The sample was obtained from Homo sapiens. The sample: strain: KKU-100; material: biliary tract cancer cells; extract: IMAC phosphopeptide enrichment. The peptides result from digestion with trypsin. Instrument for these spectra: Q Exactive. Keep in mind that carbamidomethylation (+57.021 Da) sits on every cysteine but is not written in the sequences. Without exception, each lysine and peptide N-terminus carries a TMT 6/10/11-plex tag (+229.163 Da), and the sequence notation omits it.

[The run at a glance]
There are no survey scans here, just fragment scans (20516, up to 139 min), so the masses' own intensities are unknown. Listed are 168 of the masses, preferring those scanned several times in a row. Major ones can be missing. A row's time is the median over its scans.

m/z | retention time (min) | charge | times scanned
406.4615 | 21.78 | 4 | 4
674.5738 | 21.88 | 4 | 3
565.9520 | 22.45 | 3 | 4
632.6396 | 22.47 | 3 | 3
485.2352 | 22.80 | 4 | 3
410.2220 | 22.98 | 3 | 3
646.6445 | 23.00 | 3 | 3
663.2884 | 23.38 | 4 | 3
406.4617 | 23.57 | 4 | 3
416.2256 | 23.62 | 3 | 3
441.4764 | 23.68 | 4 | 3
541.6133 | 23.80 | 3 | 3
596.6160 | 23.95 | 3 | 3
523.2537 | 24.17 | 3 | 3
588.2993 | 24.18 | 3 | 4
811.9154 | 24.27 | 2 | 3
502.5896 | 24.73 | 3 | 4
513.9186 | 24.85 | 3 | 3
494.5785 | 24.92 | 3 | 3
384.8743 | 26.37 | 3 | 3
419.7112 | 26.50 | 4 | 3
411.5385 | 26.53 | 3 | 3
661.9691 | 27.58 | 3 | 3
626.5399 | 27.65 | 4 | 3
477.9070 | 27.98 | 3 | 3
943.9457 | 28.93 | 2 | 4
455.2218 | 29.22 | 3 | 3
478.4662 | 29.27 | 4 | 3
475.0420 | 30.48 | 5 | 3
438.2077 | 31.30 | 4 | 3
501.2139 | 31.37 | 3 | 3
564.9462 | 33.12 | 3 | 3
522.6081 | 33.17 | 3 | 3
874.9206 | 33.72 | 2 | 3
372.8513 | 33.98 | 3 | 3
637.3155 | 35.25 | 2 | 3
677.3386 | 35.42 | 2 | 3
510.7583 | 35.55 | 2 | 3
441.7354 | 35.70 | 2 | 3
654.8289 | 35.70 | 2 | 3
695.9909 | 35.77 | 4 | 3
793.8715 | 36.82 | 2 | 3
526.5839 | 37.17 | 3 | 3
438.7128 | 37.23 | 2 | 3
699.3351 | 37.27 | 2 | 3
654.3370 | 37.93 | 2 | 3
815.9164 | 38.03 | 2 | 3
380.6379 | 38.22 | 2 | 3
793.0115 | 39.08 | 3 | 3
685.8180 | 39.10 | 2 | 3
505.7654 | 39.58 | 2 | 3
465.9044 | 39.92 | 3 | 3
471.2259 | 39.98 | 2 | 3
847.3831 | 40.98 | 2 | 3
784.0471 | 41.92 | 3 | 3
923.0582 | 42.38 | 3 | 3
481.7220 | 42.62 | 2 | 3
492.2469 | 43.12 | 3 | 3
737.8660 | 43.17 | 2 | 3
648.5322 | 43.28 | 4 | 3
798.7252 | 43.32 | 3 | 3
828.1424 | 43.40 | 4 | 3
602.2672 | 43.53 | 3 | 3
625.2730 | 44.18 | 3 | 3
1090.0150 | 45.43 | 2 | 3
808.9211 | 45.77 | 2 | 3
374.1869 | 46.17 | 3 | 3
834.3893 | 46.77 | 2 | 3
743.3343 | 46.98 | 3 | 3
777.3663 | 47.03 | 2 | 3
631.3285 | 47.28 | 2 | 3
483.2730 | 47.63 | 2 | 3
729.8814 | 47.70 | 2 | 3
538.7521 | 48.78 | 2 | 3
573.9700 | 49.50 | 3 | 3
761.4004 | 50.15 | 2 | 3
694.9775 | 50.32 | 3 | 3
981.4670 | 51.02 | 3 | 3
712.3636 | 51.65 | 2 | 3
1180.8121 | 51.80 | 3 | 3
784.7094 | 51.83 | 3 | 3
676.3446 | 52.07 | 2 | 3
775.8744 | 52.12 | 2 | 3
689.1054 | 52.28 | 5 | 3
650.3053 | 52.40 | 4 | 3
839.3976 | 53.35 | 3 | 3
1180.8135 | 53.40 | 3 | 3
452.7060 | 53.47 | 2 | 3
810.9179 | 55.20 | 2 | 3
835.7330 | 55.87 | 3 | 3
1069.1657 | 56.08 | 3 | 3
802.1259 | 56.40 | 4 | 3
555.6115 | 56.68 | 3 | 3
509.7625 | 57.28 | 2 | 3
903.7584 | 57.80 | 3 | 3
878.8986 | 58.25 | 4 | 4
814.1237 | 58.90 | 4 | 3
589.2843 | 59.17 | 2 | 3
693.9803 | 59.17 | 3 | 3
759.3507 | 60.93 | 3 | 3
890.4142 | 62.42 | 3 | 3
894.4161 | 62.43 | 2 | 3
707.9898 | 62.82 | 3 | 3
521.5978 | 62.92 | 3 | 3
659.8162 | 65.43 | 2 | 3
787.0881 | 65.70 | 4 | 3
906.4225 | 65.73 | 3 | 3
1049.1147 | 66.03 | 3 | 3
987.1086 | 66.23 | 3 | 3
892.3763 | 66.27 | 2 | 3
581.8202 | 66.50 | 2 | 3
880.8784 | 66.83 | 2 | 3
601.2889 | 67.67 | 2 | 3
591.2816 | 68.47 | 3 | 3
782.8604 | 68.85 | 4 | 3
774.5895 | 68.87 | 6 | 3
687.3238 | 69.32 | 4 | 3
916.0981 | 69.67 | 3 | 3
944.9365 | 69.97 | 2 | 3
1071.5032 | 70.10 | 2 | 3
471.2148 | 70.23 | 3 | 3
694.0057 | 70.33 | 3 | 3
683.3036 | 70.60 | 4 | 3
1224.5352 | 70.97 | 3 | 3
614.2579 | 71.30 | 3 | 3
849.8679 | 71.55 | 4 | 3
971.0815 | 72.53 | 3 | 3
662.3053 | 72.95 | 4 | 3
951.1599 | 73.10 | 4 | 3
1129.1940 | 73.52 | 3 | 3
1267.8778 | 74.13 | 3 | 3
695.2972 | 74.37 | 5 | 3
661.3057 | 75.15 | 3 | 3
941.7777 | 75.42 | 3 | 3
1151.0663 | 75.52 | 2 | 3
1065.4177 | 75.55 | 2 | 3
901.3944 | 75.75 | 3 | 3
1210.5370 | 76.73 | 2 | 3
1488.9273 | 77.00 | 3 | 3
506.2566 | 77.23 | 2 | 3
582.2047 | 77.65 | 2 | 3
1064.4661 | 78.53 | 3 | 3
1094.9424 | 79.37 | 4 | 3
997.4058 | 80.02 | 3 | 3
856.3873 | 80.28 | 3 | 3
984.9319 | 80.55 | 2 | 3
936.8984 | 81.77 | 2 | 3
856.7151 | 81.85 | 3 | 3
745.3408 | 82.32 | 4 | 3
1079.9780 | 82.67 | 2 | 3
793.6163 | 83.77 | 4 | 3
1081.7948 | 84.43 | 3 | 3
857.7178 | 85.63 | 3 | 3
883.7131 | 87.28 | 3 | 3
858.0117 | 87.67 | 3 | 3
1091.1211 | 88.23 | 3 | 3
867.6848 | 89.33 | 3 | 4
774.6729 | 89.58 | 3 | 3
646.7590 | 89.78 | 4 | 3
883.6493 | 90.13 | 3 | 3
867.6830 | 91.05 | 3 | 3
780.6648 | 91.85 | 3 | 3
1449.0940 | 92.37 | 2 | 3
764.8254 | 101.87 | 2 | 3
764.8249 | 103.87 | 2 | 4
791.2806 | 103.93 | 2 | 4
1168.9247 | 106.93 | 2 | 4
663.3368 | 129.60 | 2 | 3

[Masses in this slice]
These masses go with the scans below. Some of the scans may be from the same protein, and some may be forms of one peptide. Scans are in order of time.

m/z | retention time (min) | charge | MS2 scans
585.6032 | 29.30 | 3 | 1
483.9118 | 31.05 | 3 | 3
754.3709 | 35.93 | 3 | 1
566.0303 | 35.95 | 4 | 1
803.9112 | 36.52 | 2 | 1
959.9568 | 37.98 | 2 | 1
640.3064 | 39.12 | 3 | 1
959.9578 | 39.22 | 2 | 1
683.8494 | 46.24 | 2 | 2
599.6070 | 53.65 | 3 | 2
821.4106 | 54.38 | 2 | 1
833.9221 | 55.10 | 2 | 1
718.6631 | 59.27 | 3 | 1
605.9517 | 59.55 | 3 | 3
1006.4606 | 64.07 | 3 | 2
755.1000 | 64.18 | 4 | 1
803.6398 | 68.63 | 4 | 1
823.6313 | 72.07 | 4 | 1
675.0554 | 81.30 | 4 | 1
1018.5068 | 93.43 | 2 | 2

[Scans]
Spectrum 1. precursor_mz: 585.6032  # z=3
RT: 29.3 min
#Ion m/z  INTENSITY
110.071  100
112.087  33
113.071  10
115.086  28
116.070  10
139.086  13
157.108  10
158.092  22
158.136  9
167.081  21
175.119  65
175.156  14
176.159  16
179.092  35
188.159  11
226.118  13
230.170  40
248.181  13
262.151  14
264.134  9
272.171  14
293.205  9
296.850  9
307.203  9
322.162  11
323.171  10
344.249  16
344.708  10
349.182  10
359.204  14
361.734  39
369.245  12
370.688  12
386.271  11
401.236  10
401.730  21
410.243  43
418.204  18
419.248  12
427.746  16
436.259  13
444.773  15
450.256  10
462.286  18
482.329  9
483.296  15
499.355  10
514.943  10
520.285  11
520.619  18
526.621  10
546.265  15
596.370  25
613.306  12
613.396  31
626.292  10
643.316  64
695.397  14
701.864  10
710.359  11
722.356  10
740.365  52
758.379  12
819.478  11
Best candidate: RLNHS(ph)PPQS(ph)SSR, 0.80; alternatively RLNHS(ph)PPQSS(ph)SR, 0.15
The doubt is over which residue is modified.
Explained peaks (top candidate): y1 at 175.12, y2 at 262.15, y3 at 349.18, b1 at 386.27, b2 at 499.36, b3 at 613.40, b3^2 at 307.20, y1-18 at 157.11, y1-17 at 158.09, y4-98 at 418.20, y5-98 at 546.27, y6-98 at 643.32, y6-98^2 at 322.16, y7-98 at 740.37, y7-98^2 at 370.69, b2-17 at 482.33, b3-17 at 596.37, b5-98 at 819.48, b5-98^2 at 410.24, internal PQ at 226.12, internal PPQ at 323.17, Imm-H at 110.07, Imm-R-17 at 112.09, cleaved tag at 230.17

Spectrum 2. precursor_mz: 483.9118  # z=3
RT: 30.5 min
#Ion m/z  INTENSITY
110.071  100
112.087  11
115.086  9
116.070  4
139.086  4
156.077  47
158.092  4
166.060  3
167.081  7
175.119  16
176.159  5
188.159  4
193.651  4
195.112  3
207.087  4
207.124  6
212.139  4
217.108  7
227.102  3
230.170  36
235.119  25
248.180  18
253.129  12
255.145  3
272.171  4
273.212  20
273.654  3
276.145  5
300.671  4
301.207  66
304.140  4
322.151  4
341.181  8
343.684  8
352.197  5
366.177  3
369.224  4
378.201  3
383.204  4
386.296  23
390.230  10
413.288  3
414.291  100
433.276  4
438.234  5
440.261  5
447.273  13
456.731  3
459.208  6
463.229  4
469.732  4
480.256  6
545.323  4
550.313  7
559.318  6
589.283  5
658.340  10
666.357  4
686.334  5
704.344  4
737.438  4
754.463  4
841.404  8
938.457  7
Best candidate: AIPPERHS(ph)PH, 0.99
Explained peaks: y1 at 156.08, y2 at 253.13, b1 at 301.21, b2 at 414.29, b5 at 737.44, b6^2 at 447.27, y2-18 at 235.12, y3-98 at 322.15, y4-98 at 459.21, y7-98 at 841.40, y8-98 at 938.46, y8-98^2 at 469.73, b8-98^2 at 550.31, a1 at 273.21, a2 at 386.30, internal PP at 195.11, internal PE at 227.10, internal PER at 383.20, internal PPER at 480.26, Imm-H at 110.07, Imm-R-17 at 112.09, cleaved tag at 230.17

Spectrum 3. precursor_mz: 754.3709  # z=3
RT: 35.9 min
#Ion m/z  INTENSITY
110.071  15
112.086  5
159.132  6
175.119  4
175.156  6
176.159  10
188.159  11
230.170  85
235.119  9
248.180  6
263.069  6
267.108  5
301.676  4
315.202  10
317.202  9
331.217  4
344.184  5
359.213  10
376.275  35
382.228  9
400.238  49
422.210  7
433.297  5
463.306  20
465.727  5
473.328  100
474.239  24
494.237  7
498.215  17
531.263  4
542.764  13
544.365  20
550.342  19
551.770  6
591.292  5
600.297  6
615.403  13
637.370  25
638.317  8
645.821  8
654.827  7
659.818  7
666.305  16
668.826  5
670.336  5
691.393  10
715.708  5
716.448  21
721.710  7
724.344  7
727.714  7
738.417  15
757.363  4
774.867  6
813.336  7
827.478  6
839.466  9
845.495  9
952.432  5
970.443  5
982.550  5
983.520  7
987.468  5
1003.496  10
Best candidate: EDGRSS(ph)SGPPHETAAPK, 0.60; alternatively EDGRS(ph)SSGPPHETAAPK, 0.25; alternatively EDGRSSS(ph)GPPHETAAPK, 0.10
The doubt is over which residue is modified.
Explained peaks (top candidate): y1 at 376.28, y2 at 473.33, y3 at 544.37, y4 at 615.40, y5 at 716.45, y6 at 845.50, y7 at 982.55, b1 at 359.21, b2 at 474.24, b3 at 531.26, b4^2 at 344.18, y6-18 at 827.48, b4-17 at 670.34, b5-17 at 757.36, b6-98^2 at 422.21, b7-98^2 at 465.73, b8-98 at 987.47, b8-98^2 at 494.24, b9-98^2 at 542.76, b10-98^2 at 591.29, b11-98^2 at 659.82, b12-98^2 at 724.34, b13-98^2 at 774.87, a1 at 331.22, precursor-98^3 at 721.71, internal PH at 235.12, internal HE at 267.11, Imm-H at 110.07, Imm-R-17 at 112.09, cleaved tag at 230.17

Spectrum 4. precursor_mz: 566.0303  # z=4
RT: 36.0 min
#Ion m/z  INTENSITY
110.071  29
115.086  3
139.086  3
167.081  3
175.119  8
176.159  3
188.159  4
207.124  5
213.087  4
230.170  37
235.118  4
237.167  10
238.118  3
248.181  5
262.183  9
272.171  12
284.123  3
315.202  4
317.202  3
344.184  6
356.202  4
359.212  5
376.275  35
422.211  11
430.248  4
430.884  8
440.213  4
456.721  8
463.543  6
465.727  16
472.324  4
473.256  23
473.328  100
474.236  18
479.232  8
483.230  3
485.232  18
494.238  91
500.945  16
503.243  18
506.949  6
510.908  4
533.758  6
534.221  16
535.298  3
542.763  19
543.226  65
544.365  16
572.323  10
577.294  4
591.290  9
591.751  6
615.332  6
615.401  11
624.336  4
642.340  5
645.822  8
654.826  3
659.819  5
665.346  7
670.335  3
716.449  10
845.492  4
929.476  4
Best candidate: EDGRSS(ph)SGPPHETAAPK, 0.50; alternatively EDGRS(ph)SSGPPHETAAPK, 0.35; alternatively EDGRSSS(ph)GPPHETAAPK, 0.10
The doubt is over which residue is modified.
Explained peaks (top candidate): y1 at 376.28, y2 at 473.33, y2^2 at 237.17, y3 at 544.37, y4 at 615.40, y5 at 716.45, y6 at 845.49, b1 at 359.21, b2 at 474.24, b4^2 at 344.18, b8^2 at 543.23, b9^2 at 591.75, b4-17 at 670.34, b6-98^2 at 422.21, b7-98^2 at 465.73, b8-98^2 at 494.24, b8-18^2 at 534.22, b9-98^2 at 542.76, b10-98^2 at 591.29, b11-98^2 at 659.82, internal PH-28 at 207.12, internal PH at 235.12, Imm-H at 110.07, cleaved tag at 230.17

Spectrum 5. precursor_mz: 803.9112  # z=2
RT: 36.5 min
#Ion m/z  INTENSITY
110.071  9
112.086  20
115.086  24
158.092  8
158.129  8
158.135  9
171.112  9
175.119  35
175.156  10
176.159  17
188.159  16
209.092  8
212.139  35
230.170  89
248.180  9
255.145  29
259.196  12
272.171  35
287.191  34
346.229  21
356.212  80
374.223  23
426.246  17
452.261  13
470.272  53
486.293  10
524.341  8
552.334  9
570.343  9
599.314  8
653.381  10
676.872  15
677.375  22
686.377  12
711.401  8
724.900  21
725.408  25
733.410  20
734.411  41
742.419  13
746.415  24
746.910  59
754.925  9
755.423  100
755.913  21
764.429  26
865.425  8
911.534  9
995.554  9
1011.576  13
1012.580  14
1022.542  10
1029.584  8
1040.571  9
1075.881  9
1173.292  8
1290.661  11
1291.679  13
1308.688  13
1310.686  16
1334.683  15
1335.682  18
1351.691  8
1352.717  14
Best candidate: GSPVT(ph)TREPTPR, 0.50; alternatively GSPVTT(ph)REPTPR, 0.40; alternatively GS(ph)PVTTREPTPR, 0.05
The doubt is over which residue is modified.
Explained peaks (top candidate): y1 at 175.12, y2 at 272.17, y4 at 470.27, y5 at 599.31, b1 at 287.19, b2 at 374.22, b4 at 570.34, y1-17 at 158.09, y2-17 at 255.15, y4-18 at 452.26, b2-18 at 356.21, b4-18 at 552.33, b5-98 at 653.38, a1 at 259.20, a2 at 346.23, precursor-98^2 at 754.93, Imm-R-17 at 112.09, cleaved tag at 230.17

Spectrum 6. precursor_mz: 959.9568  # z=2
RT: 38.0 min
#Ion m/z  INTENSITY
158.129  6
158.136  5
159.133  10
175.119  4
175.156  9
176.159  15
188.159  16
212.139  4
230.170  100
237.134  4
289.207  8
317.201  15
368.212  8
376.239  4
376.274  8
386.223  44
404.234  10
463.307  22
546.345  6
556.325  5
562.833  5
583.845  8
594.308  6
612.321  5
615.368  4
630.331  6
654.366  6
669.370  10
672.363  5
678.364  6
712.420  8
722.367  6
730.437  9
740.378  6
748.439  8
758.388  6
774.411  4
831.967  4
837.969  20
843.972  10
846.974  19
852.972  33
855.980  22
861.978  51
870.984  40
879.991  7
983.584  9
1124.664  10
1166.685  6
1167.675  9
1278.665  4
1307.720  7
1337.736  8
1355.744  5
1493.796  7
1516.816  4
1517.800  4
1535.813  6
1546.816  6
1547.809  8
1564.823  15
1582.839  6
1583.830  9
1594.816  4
Best candidate: SS(ph)PEQPRPST(ph)SK, 0.85; alternatively SS(ph)PEQPRPS(ph)TSK, 0.10
The doubt is over which residue is modified.
Explained peaks (top candidate): y1 at 376.27, y2 at 463.31, b1 at 317.20, y3-98 at 546.35, y5-98 at 730.44, y7-98 at 983.58, y8-98^2 at 556.33, y10-98 at 1337.74, y10-98^2 at 669.37, b2-98 at 386.22, b4-98 at 612.32, b5-98 at 740.38, a1 at 289.21, cleaved tag at 230.17

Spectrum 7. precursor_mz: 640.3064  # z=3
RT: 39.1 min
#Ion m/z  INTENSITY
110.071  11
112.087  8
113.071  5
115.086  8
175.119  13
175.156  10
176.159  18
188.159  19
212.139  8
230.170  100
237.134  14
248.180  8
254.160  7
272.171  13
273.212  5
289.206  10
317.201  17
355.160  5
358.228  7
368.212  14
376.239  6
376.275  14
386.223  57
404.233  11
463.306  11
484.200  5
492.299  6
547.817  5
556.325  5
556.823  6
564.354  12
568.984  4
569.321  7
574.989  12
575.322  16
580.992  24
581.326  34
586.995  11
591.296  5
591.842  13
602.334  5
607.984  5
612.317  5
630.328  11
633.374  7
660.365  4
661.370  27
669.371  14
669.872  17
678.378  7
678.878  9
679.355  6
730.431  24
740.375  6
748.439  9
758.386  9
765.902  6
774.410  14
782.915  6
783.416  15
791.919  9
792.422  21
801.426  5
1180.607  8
The same neutral mass as scan 6, at another charge. A modification may sit on another residue here, which would move the fragments between the two sites. Recurring here: scan 6's b1, y1 and y2.
Best candidate: SS(ph)PEQPRPS(ph)TSK, 0.95
Explained peaks: y1 at 376.28, y2 at 463.31, y3 at 564.35, b1 at 317.20, b2 at 484.20, y4-98 at 633.37, y5-98 at 730.43, y7-98^2 at 492.30, y8-98^2 at 556.33, y10-98^2 at 669.37, b2-98 at 386.22, b4-98 at 612.32, b5-98 at 740.38, a1 at 289.21, internal PEQ at 355.16, Imm-R-17 at 112.09, cleaved tag at 230.17, y8-98^2 iso1 at 556.82, y10-98^2 iso1 at 669.87

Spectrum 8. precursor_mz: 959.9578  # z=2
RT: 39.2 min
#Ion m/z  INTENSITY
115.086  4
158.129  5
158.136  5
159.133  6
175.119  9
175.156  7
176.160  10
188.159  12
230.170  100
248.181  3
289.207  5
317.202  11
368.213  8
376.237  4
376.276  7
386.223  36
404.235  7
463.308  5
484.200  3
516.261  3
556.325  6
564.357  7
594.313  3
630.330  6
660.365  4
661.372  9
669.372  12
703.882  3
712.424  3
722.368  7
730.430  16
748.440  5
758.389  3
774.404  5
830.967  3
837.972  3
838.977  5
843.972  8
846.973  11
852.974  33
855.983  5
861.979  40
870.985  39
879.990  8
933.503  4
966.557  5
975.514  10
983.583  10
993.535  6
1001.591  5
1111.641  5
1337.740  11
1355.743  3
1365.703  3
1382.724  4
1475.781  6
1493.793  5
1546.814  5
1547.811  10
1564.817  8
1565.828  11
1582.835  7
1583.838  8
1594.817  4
Same precursor as scan 6. A modification may sit on another residue here, which would move the fragments between the two sites. Shared peaks include that scan's b1, y1 and y2.
Best candidate: SS(ph)PEQPRPS(ph)TSK, 0.95
Explained peaks: y1 at 376.28, y2 at 463.31, y3 at 564.36, b1 at 317.20, b2 at 484.20, y5-98 at 730.43, y7-98 at 983.58, y8-98 at 1111.64, y8-98^2 at 556.33, y10-98 at 1337.74, y10-98^2 at 669.37, b2-98 at 386.22, b7-98 at 993.54, a1 at 289.21, cleaved tag at 230.17

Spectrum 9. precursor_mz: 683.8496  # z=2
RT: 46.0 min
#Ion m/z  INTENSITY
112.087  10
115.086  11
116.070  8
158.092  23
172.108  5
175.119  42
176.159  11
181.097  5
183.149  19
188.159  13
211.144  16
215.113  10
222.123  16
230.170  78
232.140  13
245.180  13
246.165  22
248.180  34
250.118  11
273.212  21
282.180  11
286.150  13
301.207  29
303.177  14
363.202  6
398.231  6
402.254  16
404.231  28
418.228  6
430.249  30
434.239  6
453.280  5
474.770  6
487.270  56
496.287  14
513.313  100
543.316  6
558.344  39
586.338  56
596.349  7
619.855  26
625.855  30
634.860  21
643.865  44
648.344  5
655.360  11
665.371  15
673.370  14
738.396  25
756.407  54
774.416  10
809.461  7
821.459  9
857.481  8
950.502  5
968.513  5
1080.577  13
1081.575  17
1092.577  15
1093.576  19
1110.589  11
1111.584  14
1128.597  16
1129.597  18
Best candidate: AEGVST(ph)PLAGR, 0.99
Explained peaks: y1 at 175.12, y2 at 232.14, y3 at 303.18, y5 at 513.31, b1 at 301.21, b2 at 430.25, b3 at 487.27, b4 at 586.34, b5 at 673.37, y1-17 at 158.09, y2-17 at 215.11, y3-17 at 286.15, y5-17 at 496.29, y6-98 at 596.35, y10-98 at 968.51, b5-18 at 655.36, b6-98 at 756.41, a1 at 273.21, a2 at 402.25, a4 at 558.34, precursor-98^2 at 634.86, internal PL-28 at 183.15, internal PL at 211.14, internal PLA at 282.18, Imm-R-17 at 112.09, cleaved tag at 230.17

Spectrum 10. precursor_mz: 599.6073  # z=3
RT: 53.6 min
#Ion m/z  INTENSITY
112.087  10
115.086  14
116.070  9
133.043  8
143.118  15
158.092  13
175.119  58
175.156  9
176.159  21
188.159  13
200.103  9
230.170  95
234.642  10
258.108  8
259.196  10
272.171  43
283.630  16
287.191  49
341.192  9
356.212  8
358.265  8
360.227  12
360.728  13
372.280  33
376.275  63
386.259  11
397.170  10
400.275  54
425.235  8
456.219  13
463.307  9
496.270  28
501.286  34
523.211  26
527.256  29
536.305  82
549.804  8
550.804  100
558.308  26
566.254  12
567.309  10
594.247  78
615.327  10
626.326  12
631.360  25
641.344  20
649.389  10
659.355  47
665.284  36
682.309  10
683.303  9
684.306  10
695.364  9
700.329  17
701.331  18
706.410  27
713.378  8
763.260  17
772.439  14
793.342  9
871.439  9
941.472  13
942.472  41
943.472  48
Best candidate: S(ph)GS(ph)AAQAEGLCK, 0.99
Explained peaks: y1 at 376.28, y2 at 536.31, y3 at 649.39, y4 at 706.41, b1 at 397.17, b5 at 763.26, y1-18 at 358.27, b2-98 at 356.21, b3-98 at 523.21, b4-98 at 594.25, b5-98 at 665.28, b6-98 at 793.34, internal AEG at 258.11, Imm-C(cam) at 133.04, cleaved tag at 230.17

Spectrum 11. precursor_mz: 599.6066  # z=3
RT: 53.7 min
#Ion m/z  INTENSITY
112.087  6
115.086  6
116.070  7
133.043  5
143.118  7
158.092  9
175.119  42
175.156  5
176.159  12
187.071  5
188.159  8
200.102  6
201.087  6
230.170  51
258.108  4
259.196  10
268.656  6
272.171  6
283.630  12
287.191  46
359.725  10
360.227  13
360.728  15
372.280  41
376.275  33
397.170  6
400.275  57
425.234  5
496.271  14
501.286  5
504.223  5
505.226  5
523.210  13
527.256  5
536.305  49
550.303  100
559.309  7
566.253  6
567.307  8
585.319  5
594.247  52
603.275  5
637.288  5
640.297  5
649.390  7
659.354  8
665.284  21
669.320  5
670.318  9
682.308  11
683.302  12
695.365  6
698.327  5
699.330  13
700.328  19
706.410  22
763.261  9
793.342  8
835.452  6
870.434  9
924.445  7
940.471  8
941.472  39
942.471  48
Same precursor as scan 10 and at about the same time. The peaks in common include scan 10's b1, b5, y1, y2, y3 and y4.
Best candidate: S(ph)GS(ph)AAQAEGLCK, 0.99
Explained peaks: y1 at 376.28, y2 at 536.31, y2^2 at 268.66, y3 at 649.39, y4 at 706.41, y5 at 835.45, b1 at 397.17, b5 at 763.26, b3-98 at 523.21, b4-98 at 594.25, b5-98 at 665.28, b6-98 at 793.34, internal AEG at 258.11, Imm-C(cam) at 133.04, cleaved tag at 230.17

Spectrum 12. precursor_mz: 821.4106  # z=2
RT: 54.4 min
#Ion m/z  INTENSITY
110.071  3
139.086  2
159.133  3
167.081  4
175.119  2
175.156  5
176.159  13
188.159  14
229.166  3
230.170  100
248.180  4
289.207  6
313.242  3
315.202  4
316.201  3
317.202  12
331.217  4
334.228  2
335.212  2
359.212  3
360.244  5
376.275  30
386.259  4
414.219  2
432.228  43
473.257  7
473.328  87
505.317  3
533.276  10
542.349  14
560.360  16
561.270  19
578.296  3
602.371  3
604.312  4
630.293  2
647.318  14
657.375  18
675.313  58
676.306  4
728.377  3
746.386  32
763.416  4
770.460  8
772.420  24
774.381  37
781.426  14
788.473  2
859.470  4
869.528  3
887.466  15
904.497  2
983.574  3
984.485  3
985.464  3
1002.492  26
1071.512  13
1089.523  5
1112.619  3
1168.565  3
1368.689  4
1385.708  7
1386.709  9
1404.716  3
Best candidate: SDENVLDS(ph)PK, 0.99
Explained peaks: y1 at 376.28, y2 at 473.33, b1 at 317.20, b2 at 432.23, b3 at 561.27, b4 at 675.31, b5 at 774.38, b6 at 887.47, b7 at 1002.49, y3-98 at 542.35, y4-98 at 657.38, y5-98 at 770.46, y6-98 at 869.53, y7-98 at 983.57, y8-98 at 1112.62, b2-18 at 414.22, b7-18 at 984.49, b7-17 at 985.46, b8-98 at 1071.51, b9-98 at 1168.57, a1 at 289.21, a3 at 533.28, a4 at 647.32, a5 at 746.39, a6 at 859.47, precursor-98^2 at 772.42, cleaved tag at 230.17

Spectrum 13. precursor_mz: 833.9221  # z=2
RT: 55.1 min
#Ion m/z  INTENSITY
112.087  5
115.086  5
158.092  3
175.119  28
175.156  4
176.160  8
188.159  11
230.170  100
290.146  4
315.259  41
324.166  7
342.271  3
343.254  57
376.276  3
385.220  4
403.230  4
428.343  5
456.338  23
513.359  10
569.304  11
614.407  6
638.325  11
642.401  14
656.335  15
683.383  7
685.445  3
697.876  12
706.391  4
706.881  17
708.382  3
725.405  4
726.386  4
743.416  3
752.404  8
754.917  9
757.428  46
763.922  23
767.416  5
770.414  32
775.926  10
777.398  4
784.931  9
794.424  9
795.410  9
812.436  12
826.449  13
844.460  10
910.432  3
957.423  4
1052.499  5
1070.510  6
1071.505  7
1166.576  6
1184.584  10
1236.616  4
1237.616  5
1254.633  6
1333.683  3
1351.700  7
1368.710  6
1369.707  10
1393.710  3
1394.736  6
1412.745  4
Best candidate: IIGEDS(ph)PSRLDR, 0.90; alternatively IIGEDSPS(ph)RLDR, 0.10
The doubt is over which residue is modified.
Explained peaks (top candidate): y1 at 175.12, y2 at 290.15, y3 at 403.23, y6 at 743.42, b1 at 343.25, b2 at 456.34, b3 at 513.36, b4 at 642.40, b5 at 757.43, y1-17 at 158.09, y3-18 at 385.22, y6-18 at 725.41, y6-17 at 726.39, y7-98 at 812.44, b6-98 at 826.45, b11-98 at 1394.74, b11-98^2 at 697.88, a1 at 315.26, a2 at 428.34, a4 at 614.41, precursor-98^2 at 784.93, internal PSRLD at 569.30, Imm-R-17 at 112.09, cleaved tag at 230.17

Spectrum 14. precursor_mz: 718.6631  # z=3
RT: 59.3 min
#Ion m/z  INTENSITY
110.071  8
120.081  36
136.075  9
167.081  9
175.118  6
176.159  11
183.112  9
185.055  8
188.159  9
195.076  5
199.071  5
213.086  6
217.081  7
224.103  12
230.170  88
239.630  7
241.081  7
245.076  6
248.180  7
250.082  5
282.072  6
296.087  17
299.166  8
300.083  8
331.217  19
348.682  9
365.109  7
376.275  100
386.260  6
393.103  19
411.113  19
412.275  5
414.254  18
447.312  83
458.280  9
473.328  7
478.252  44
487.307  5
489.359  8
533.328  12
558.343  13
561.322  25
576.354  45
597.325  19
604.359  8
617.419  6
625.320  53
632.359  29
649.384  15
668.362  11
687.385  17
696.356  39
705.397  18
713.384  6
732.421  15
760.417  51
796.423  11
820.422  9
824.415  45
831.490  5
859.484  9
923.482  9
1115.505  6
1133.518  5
Best candidate: TM(ox)FAQVES(ph)DDEEAK, 0.99
Explained peaks: y1 at 376.28, y2 at 447.31, y3 at 576.35, y4 at 705.40, y5 at 820.42, b1 at 331.22, b2 at 478.25, b3 at 625.32, b4 at 696.36, b5 at 824.42, b6 at 923.48, y3-18 at 558.34, y4-18 at 687.39, y8-98 at 1133.52, b2-64 at 414.25, b3-64 at 561.32, b4-64 at 632.36, b5-64 at 760.42, b6-64 at 859.48, a3 at 597.33, a4 at 668.36, a5 at 796.42, internal DE-28 at 217.08, internal DE at 245.08, Imm-F at 120.08, cleaved tag at 230.17

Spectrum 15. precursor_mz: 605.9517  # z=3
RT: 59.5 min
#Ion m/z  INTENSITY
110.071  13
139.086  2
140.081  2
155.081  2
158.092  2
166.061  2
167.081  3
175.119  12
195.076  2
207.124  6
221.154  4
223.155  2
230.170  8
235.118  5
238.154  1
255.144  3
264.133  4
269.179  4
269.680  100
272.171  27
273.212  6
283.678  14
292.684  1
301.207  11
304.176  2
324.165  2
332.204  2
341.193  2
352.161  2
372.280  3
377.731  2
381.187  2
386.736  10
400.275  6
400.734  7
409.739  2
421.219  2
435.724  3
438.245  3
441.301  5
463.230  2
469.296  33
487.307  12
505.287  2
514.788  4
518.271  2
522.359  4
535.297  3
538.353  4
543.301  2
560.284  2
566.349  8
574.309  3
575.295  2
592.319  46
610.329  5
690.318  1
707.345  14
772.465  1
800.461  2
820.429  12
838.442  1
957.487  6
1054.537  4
Best candidate: AVS(ph)PPHLDGPPS(ph)PR, 0.99
Explained peaks: y1 at 175.12, y2 at 272.17, b1 at 301.21, b2 at 400.28, y1-17 at 158.09, y2-17 at 255.14, y3-98 at 341.19, y4-98 at 438.25, y5-98 at 535.30, y6-98 at 592.32, y7-98 at 707.35, y8-98 at 820.43, y9-98 at 957.49, y10-98 at 1054.54, b3-98 at 469.30, b4-98 at 566.35, b6-98 at 800.46, b6-98^2 at 400.73, b8-98^2 at 514.79, b9-98^2 at 543.30, a1 at 273.21, a2 at 372.28, internal GP at 155.08, internal PH-28 at 207.12, internal PH at 235.12, internal PHLD at 463.23, internal PPHLD at 560.28, Imm-H at 110.07, cleaved tag at 230.17

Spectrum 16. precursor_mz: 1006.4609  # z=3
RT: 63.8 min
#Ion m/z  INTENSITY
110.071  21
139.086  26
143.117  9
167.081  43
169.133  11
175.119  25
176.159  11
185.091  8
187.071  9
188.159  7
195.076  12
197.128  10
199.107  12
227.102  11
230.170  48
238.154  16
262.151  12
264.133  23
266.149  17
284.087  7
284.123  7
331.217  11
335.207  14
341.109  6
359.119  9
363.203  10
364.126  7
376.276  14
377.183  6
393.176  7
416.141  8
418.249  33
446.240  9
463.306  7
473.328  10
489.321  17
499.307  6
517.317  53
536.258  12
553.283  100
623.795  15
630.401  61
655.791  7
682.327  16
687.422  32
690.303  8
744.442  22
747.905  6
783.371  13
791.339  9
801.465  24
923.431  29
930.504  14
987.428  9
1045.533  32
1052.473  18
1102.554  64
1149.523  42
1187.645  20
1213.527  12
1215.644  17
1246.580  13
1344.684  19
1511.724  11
Best candidate: TSVLGGGEDGIEPVS(ph)PPEGM(ox)TEPGHSR, 0.99
Explained peaks: y1 at 175.12, y2 at 262.15, y5 at 553.28, y6 at 682.33, y7 at 783.37, y9 at 987.43, y11 at 1213.53, y12^2 at 655.79, b1 at 331.22, b2 at 418.25, b3 at 517.32, b4 at 630.40, b5 at 687.42, b6 at 744.44, b7 at 801.47, b8 at 930.50, b9 at 1045.53, b10 at 1102.55, b11 at 1215.64, b12 at 1344.68, y5-17 at 536.26, y9-64 at 923.43, y10-64 at 1052.47, y11-64 at 1149.52, y12-64 at 1246.58, y12-64^2 at 623.80, y13-98^2 at 690.30, b3-18 at 499.31, a3 at 489.32, a11 at 1187.65, internal PV-28 at 169.13, internal GE at 187.07, internal PV at 197.13, internal EP-28 at 199.11, internal EP at 227.10, internal PEG at 284.12, internal GGED at 359.12, internal PVS(ph) at 364.13, Imm-H at 110.07, cleaved tag at 230.17

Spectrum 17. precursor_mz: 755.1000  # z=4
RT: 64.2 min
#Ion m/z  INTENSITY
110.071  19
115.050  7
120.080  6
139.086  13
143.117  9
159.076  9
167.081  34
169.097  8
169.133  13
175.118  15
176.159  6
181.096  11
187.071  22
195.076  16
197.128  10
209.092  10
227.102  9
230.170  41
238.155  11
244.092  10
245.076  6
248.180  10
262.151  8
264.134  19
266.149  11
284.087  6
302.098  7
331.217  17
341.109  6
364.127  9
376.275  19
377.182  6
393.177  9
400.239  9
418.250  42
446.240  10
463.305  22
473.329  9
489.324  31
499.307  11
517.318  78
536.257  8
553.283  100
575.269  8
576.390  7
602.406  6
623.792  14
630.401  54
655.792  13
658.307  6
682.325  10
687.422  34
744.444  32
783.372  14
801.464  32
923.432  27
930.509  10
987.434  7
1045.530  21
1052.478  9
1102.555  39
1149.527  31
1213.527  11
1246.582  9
Same neutral mass as scan 16, at another charge and at about the same time. Recurring here: that scan's y1, y2, y5, y6, y7, y9, y11 and y12^2.
Best candidate: TSVLGGGEDGIEPVS(ph)PPEGM(ox)TEPGHSR, 0.99
Explained peaks: y1 at 175.12, y2 at 262.15, y5 at 553.28, y6 at 682.33, y7 at 783.37, y9 at 987.43, y11 at 1213.53, y12^2 at 655.79, b1 at 331.22, b2 at 418.25, b3 at 517.32, b4 at 630.40, b5 at 687.42, b6 at 744.44, b7 at 801.46, b8 at 930.51, b9 at 1045.53, b10 at 1102.56, y5-17 at 536.26, y9-64 at 923.43, y10-64 at 1052.48, y11-64 at 1149.53, y12-64 at 1246.58, y12-64^2 at 623.79, b2-18 at 400.24, b3-18 at 499.31, a3 at 489.32, a4 at 602.41, internal GG at 115.05, internal GE-28 at 159.08, internal PV-28 at 169.13, internal GE at 187.07, internal PV at 197.13, internal EP-18 at 209.09, internal EP at 227.10, internal GGE at 244.09, internal ED at 245.08, internal GED-18 at 284.09, internal GED at 302.10, internal PVS(ph) at 364.13, Imm-H at 110.07, cleaved tag at 230.17

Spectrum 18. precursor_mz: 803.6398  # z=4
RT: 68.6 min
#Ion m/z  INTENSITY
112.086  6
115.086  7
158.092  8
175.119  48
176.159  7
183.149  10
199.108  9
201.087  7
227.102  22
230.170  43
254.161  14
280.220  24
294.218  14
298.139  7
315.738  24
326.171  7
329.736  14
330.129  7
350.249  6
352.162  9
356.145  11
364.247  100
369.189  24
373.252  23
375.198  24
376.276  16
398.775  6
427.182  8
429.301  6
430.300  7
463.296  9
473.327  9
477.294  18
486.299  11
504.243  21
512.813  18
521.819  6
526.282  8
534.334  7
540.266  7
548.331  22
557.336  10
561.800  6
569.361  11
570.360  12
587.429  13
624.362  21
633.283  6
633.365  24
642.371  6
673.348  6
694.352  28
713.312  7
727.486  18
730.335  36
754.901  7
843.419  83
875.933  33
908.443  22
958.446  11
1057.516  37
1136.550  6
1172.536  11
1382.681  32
Best candidate: KAS(ph)PEAAST(ph)PRDPIDVDLPEEAER, 0.85; alternatively KAS(ph)PEAAS(ph)TPRDPIDVDLPEEAER, 0.15
The doubt is over which residue is modified.
Explained peaks (top candidate): y1 at 175.12, y3 at 375.20, y4 at 504.24, y5 at 633.28, y6 at 730.34, y7 at 843.42, y8 at 958.45, y9 at 1057.52, y10 at 1172.54, y12 at 1382.68, y15^2 at 875.93, b1 at 587.43, b1^2 at 294.22, b2^2 at 329.74, b5^2 at 526.28, b6^2 at 561.80, y1-17 at 158.09, y6-17 at 713.31, b3-98 at 727.49, b3-98^2 at 364.25, b5-98^2 at 477.29, b6-98^2 at 512.81, b7-98^2 at 548.33, internal PE-28 at 199.11, internal EA at 201.09, internal PE at 227.10, internal PR at 254.16, internal PEA at 298.14, internal DPI at 326.17, internal DVD at 330.13, internal PEE at 356.15, internal PRD at 369.19, internal PEEA at 427.18, internal PIDVD at 540.27, internal PRDPID at 694.35, Imm-R-17 at 112.09, cleaved tag at 230.17

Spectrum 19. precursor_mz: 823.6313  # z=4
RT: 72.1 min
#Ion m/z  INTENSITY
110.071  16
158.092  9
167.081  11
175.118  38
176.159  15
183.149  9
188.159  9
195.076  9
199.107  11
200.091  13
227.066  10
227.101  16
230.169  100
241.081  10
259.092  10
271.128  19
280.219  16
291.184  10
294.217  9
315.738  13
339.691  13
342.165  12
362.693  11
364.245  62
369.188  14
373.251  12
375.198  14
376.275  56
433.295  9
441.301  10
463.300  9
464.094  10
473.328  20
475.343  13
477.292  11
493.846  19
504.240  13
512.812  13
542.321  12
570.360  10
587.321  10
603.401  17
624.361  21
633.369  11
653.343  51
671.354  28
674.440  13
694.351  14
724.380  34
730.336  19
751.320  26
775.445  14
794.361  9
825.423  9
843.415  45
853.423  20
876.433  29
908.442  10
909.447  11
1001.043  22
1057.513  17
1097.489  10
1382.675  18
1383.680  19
Compared with scan 18, this peptide measures about 79.97 Da heavier. The peaks in common include scan 18's b1^2, y1, y3, y4, y6, y7, y9 and y12.
Best candidate: KAS(ph)PEAAS(ph)T(ph)PRDPIDVDLPEEAER, 0.85; alternatively anything else, 0.15
Explained peaks: y1 at 175.12, y3 at 375.20, y4 at 504.24, y6 at 730.34, y7 at 843.42, y9 at 1057.51, y12 at 1382.68, b1^2 at 294.22, y1-17 at 158.09, b3-98^2 at 364.25, b5-98^2 at 477.29, b6-98^2 at 512.81, internal PRD at 369.19, internal PRDPID at 694.35, cleaved tag at 230.17, y12 iso1 at 1383.68

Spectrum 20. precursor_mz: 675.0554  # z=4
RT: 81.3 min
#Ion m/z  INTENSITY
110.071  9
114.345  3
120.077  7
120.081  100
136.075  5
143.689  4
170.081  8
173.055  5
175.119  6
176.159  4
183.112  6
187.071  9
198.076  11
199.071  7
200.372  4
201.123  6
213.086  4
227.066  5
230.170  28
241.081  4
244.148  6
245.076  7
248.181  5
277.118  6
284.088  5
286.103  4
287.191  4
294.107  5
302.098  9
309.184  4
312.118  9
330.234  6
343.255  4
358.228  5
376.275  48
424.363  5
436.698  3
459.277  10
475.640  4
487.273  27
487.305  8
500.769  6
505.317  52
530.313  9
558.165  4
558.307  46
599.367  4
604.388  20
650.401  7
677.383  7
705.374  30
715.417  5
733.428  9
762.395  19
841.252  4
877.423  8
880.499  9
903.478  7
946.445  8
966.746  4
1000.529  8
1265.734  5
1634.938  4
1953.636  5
Best candidate: GAEAFGDS(ph)EEDGEDVFEVEK, 0.90
Explained peaks: y1 at 376.28, y2 at 505.32, y3 at 604.39, y4 at 733.43, y5 at 880.50, b1 at 287.19, b2 at 358.23, b3 at 487.27, b4 at 558.31, b5 at 705.37, b6 at 762.40, b7 at 877.42, y2-18 at 487.31, y4-18 at 715.42, b8-98 at 946.45, a2 at 330.23, a3 at 459.28, a4 at 530.31, a5 at 677.38, internal GD at 173.06, internal GE at 187.07, internal ED-18 at 227.07, internal ED at 245.08, internal FE at 277.12, internal EDG-18 at 284.09, internal EDG at 302.10, Imm-F at 120.08, cleaved tag at 230.17

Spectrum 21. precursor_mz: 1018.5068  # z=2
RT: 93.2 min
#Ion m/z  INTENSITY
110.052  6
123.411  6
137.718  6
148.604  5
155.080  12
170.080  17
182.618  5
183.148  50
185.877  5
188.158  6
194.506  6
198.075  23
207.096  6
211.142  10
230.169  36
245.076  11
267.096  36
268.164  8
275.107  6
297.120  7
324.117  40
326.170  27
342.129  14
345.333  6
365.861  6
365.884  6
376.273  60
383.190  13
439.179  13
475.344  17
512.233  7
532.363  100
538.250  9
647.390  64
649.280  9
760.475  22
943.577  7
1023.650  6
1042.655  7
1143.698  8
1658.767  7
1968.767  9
Best candidate: no peptide assigned

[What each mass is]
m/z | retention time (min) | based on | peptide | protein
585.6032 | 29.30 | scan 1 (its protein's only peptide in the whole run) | RLNHS(ph)PPQS(ph)SSR (site uncertain) | RBM26 (rests on one peptide)
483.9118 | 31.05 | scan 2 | AIPPERHS(ph)PH | NCOR2
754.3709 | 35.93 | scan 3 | EDGRSS(ph)SGPPHETAAPK (site uncertain) | NCOR2
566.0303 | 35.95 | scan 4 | EDGRSS(ph)SGPPHETAAPK (site uncertain) | NCOR2
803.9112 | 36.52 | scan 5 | GSPVT(ph)TREPTPR (site uncertain) | NCOR2
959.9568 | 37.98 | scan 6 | SS(ph)PEQPRPST(ph)SK (site uncertain) | PML
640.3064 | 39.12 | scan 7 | SS(ph)PEQPRPS(ph)TSK | PML
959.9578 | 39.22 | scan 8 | SS(ph)PEQPRPS(ph)TSK | PML
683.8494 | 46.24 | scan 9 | AEGVST(ph)PLAGR | PML
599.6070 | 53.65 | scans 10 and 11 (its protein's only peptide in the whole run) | S(ph)GS(ph)AAQAEGLCK | ALG3 (rests on one peptide)
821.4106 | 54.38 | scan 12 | SDENVLDS(ph)PK | BLTP1
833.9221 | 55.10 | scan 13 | IIGEDS(ph)PSRLDR (site uncertain) | NCOR2
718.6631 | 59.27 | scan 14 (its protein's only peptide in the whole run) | TM(ox)FAQVES(ph)DDEEAK | WDR70 (rests on one peptide)
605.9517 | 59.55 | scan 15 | AVS(ph)PPHLDGPPS(ph)PR | PML
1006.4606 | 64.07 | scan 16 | TSVLGGGEDGIEPVS(ph)PPEGM(ox)TEPGHSR | NCOR2
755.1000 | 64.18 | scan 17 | TSVLGGGEDGIEPVS(ph)PPEGM(ox)TEPGHSR | NCOR2
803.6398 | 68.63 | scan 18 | KAS(ph)PEAAST(ph)PRDPIDVDLPEEAER (site uncertain) | PML
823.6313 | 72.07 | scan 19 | KAS(ph)PEAAS(ph)T(ph)PRDPIDVDLPEEAER | PML
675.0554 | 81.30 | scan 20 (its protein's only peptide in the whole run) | GAEAFGDS(ph)EEDGEDVFEVEK | MPHOSPH8 (rests on one peptide)
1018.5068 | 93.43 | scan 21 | unknown | -

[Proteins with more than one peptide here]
- Scans 2, 3, 4, 5, 13, 16 and 17: 5 peptides of Nuclear receptor corepressor 2 (NCOR2, Q9Y618). These scans cover residues 1246-1257, 1292-1308, 1334-1343, 1557-1568 and 2209-2235 of its 2514 residues.
- Scans 6, 7, 8, 9, 15, 18 and 19: 4 peptides of Protein PML (PML, P29590). These scans cover residues 401-424, 504-529 and 862-872 of its 882 residues.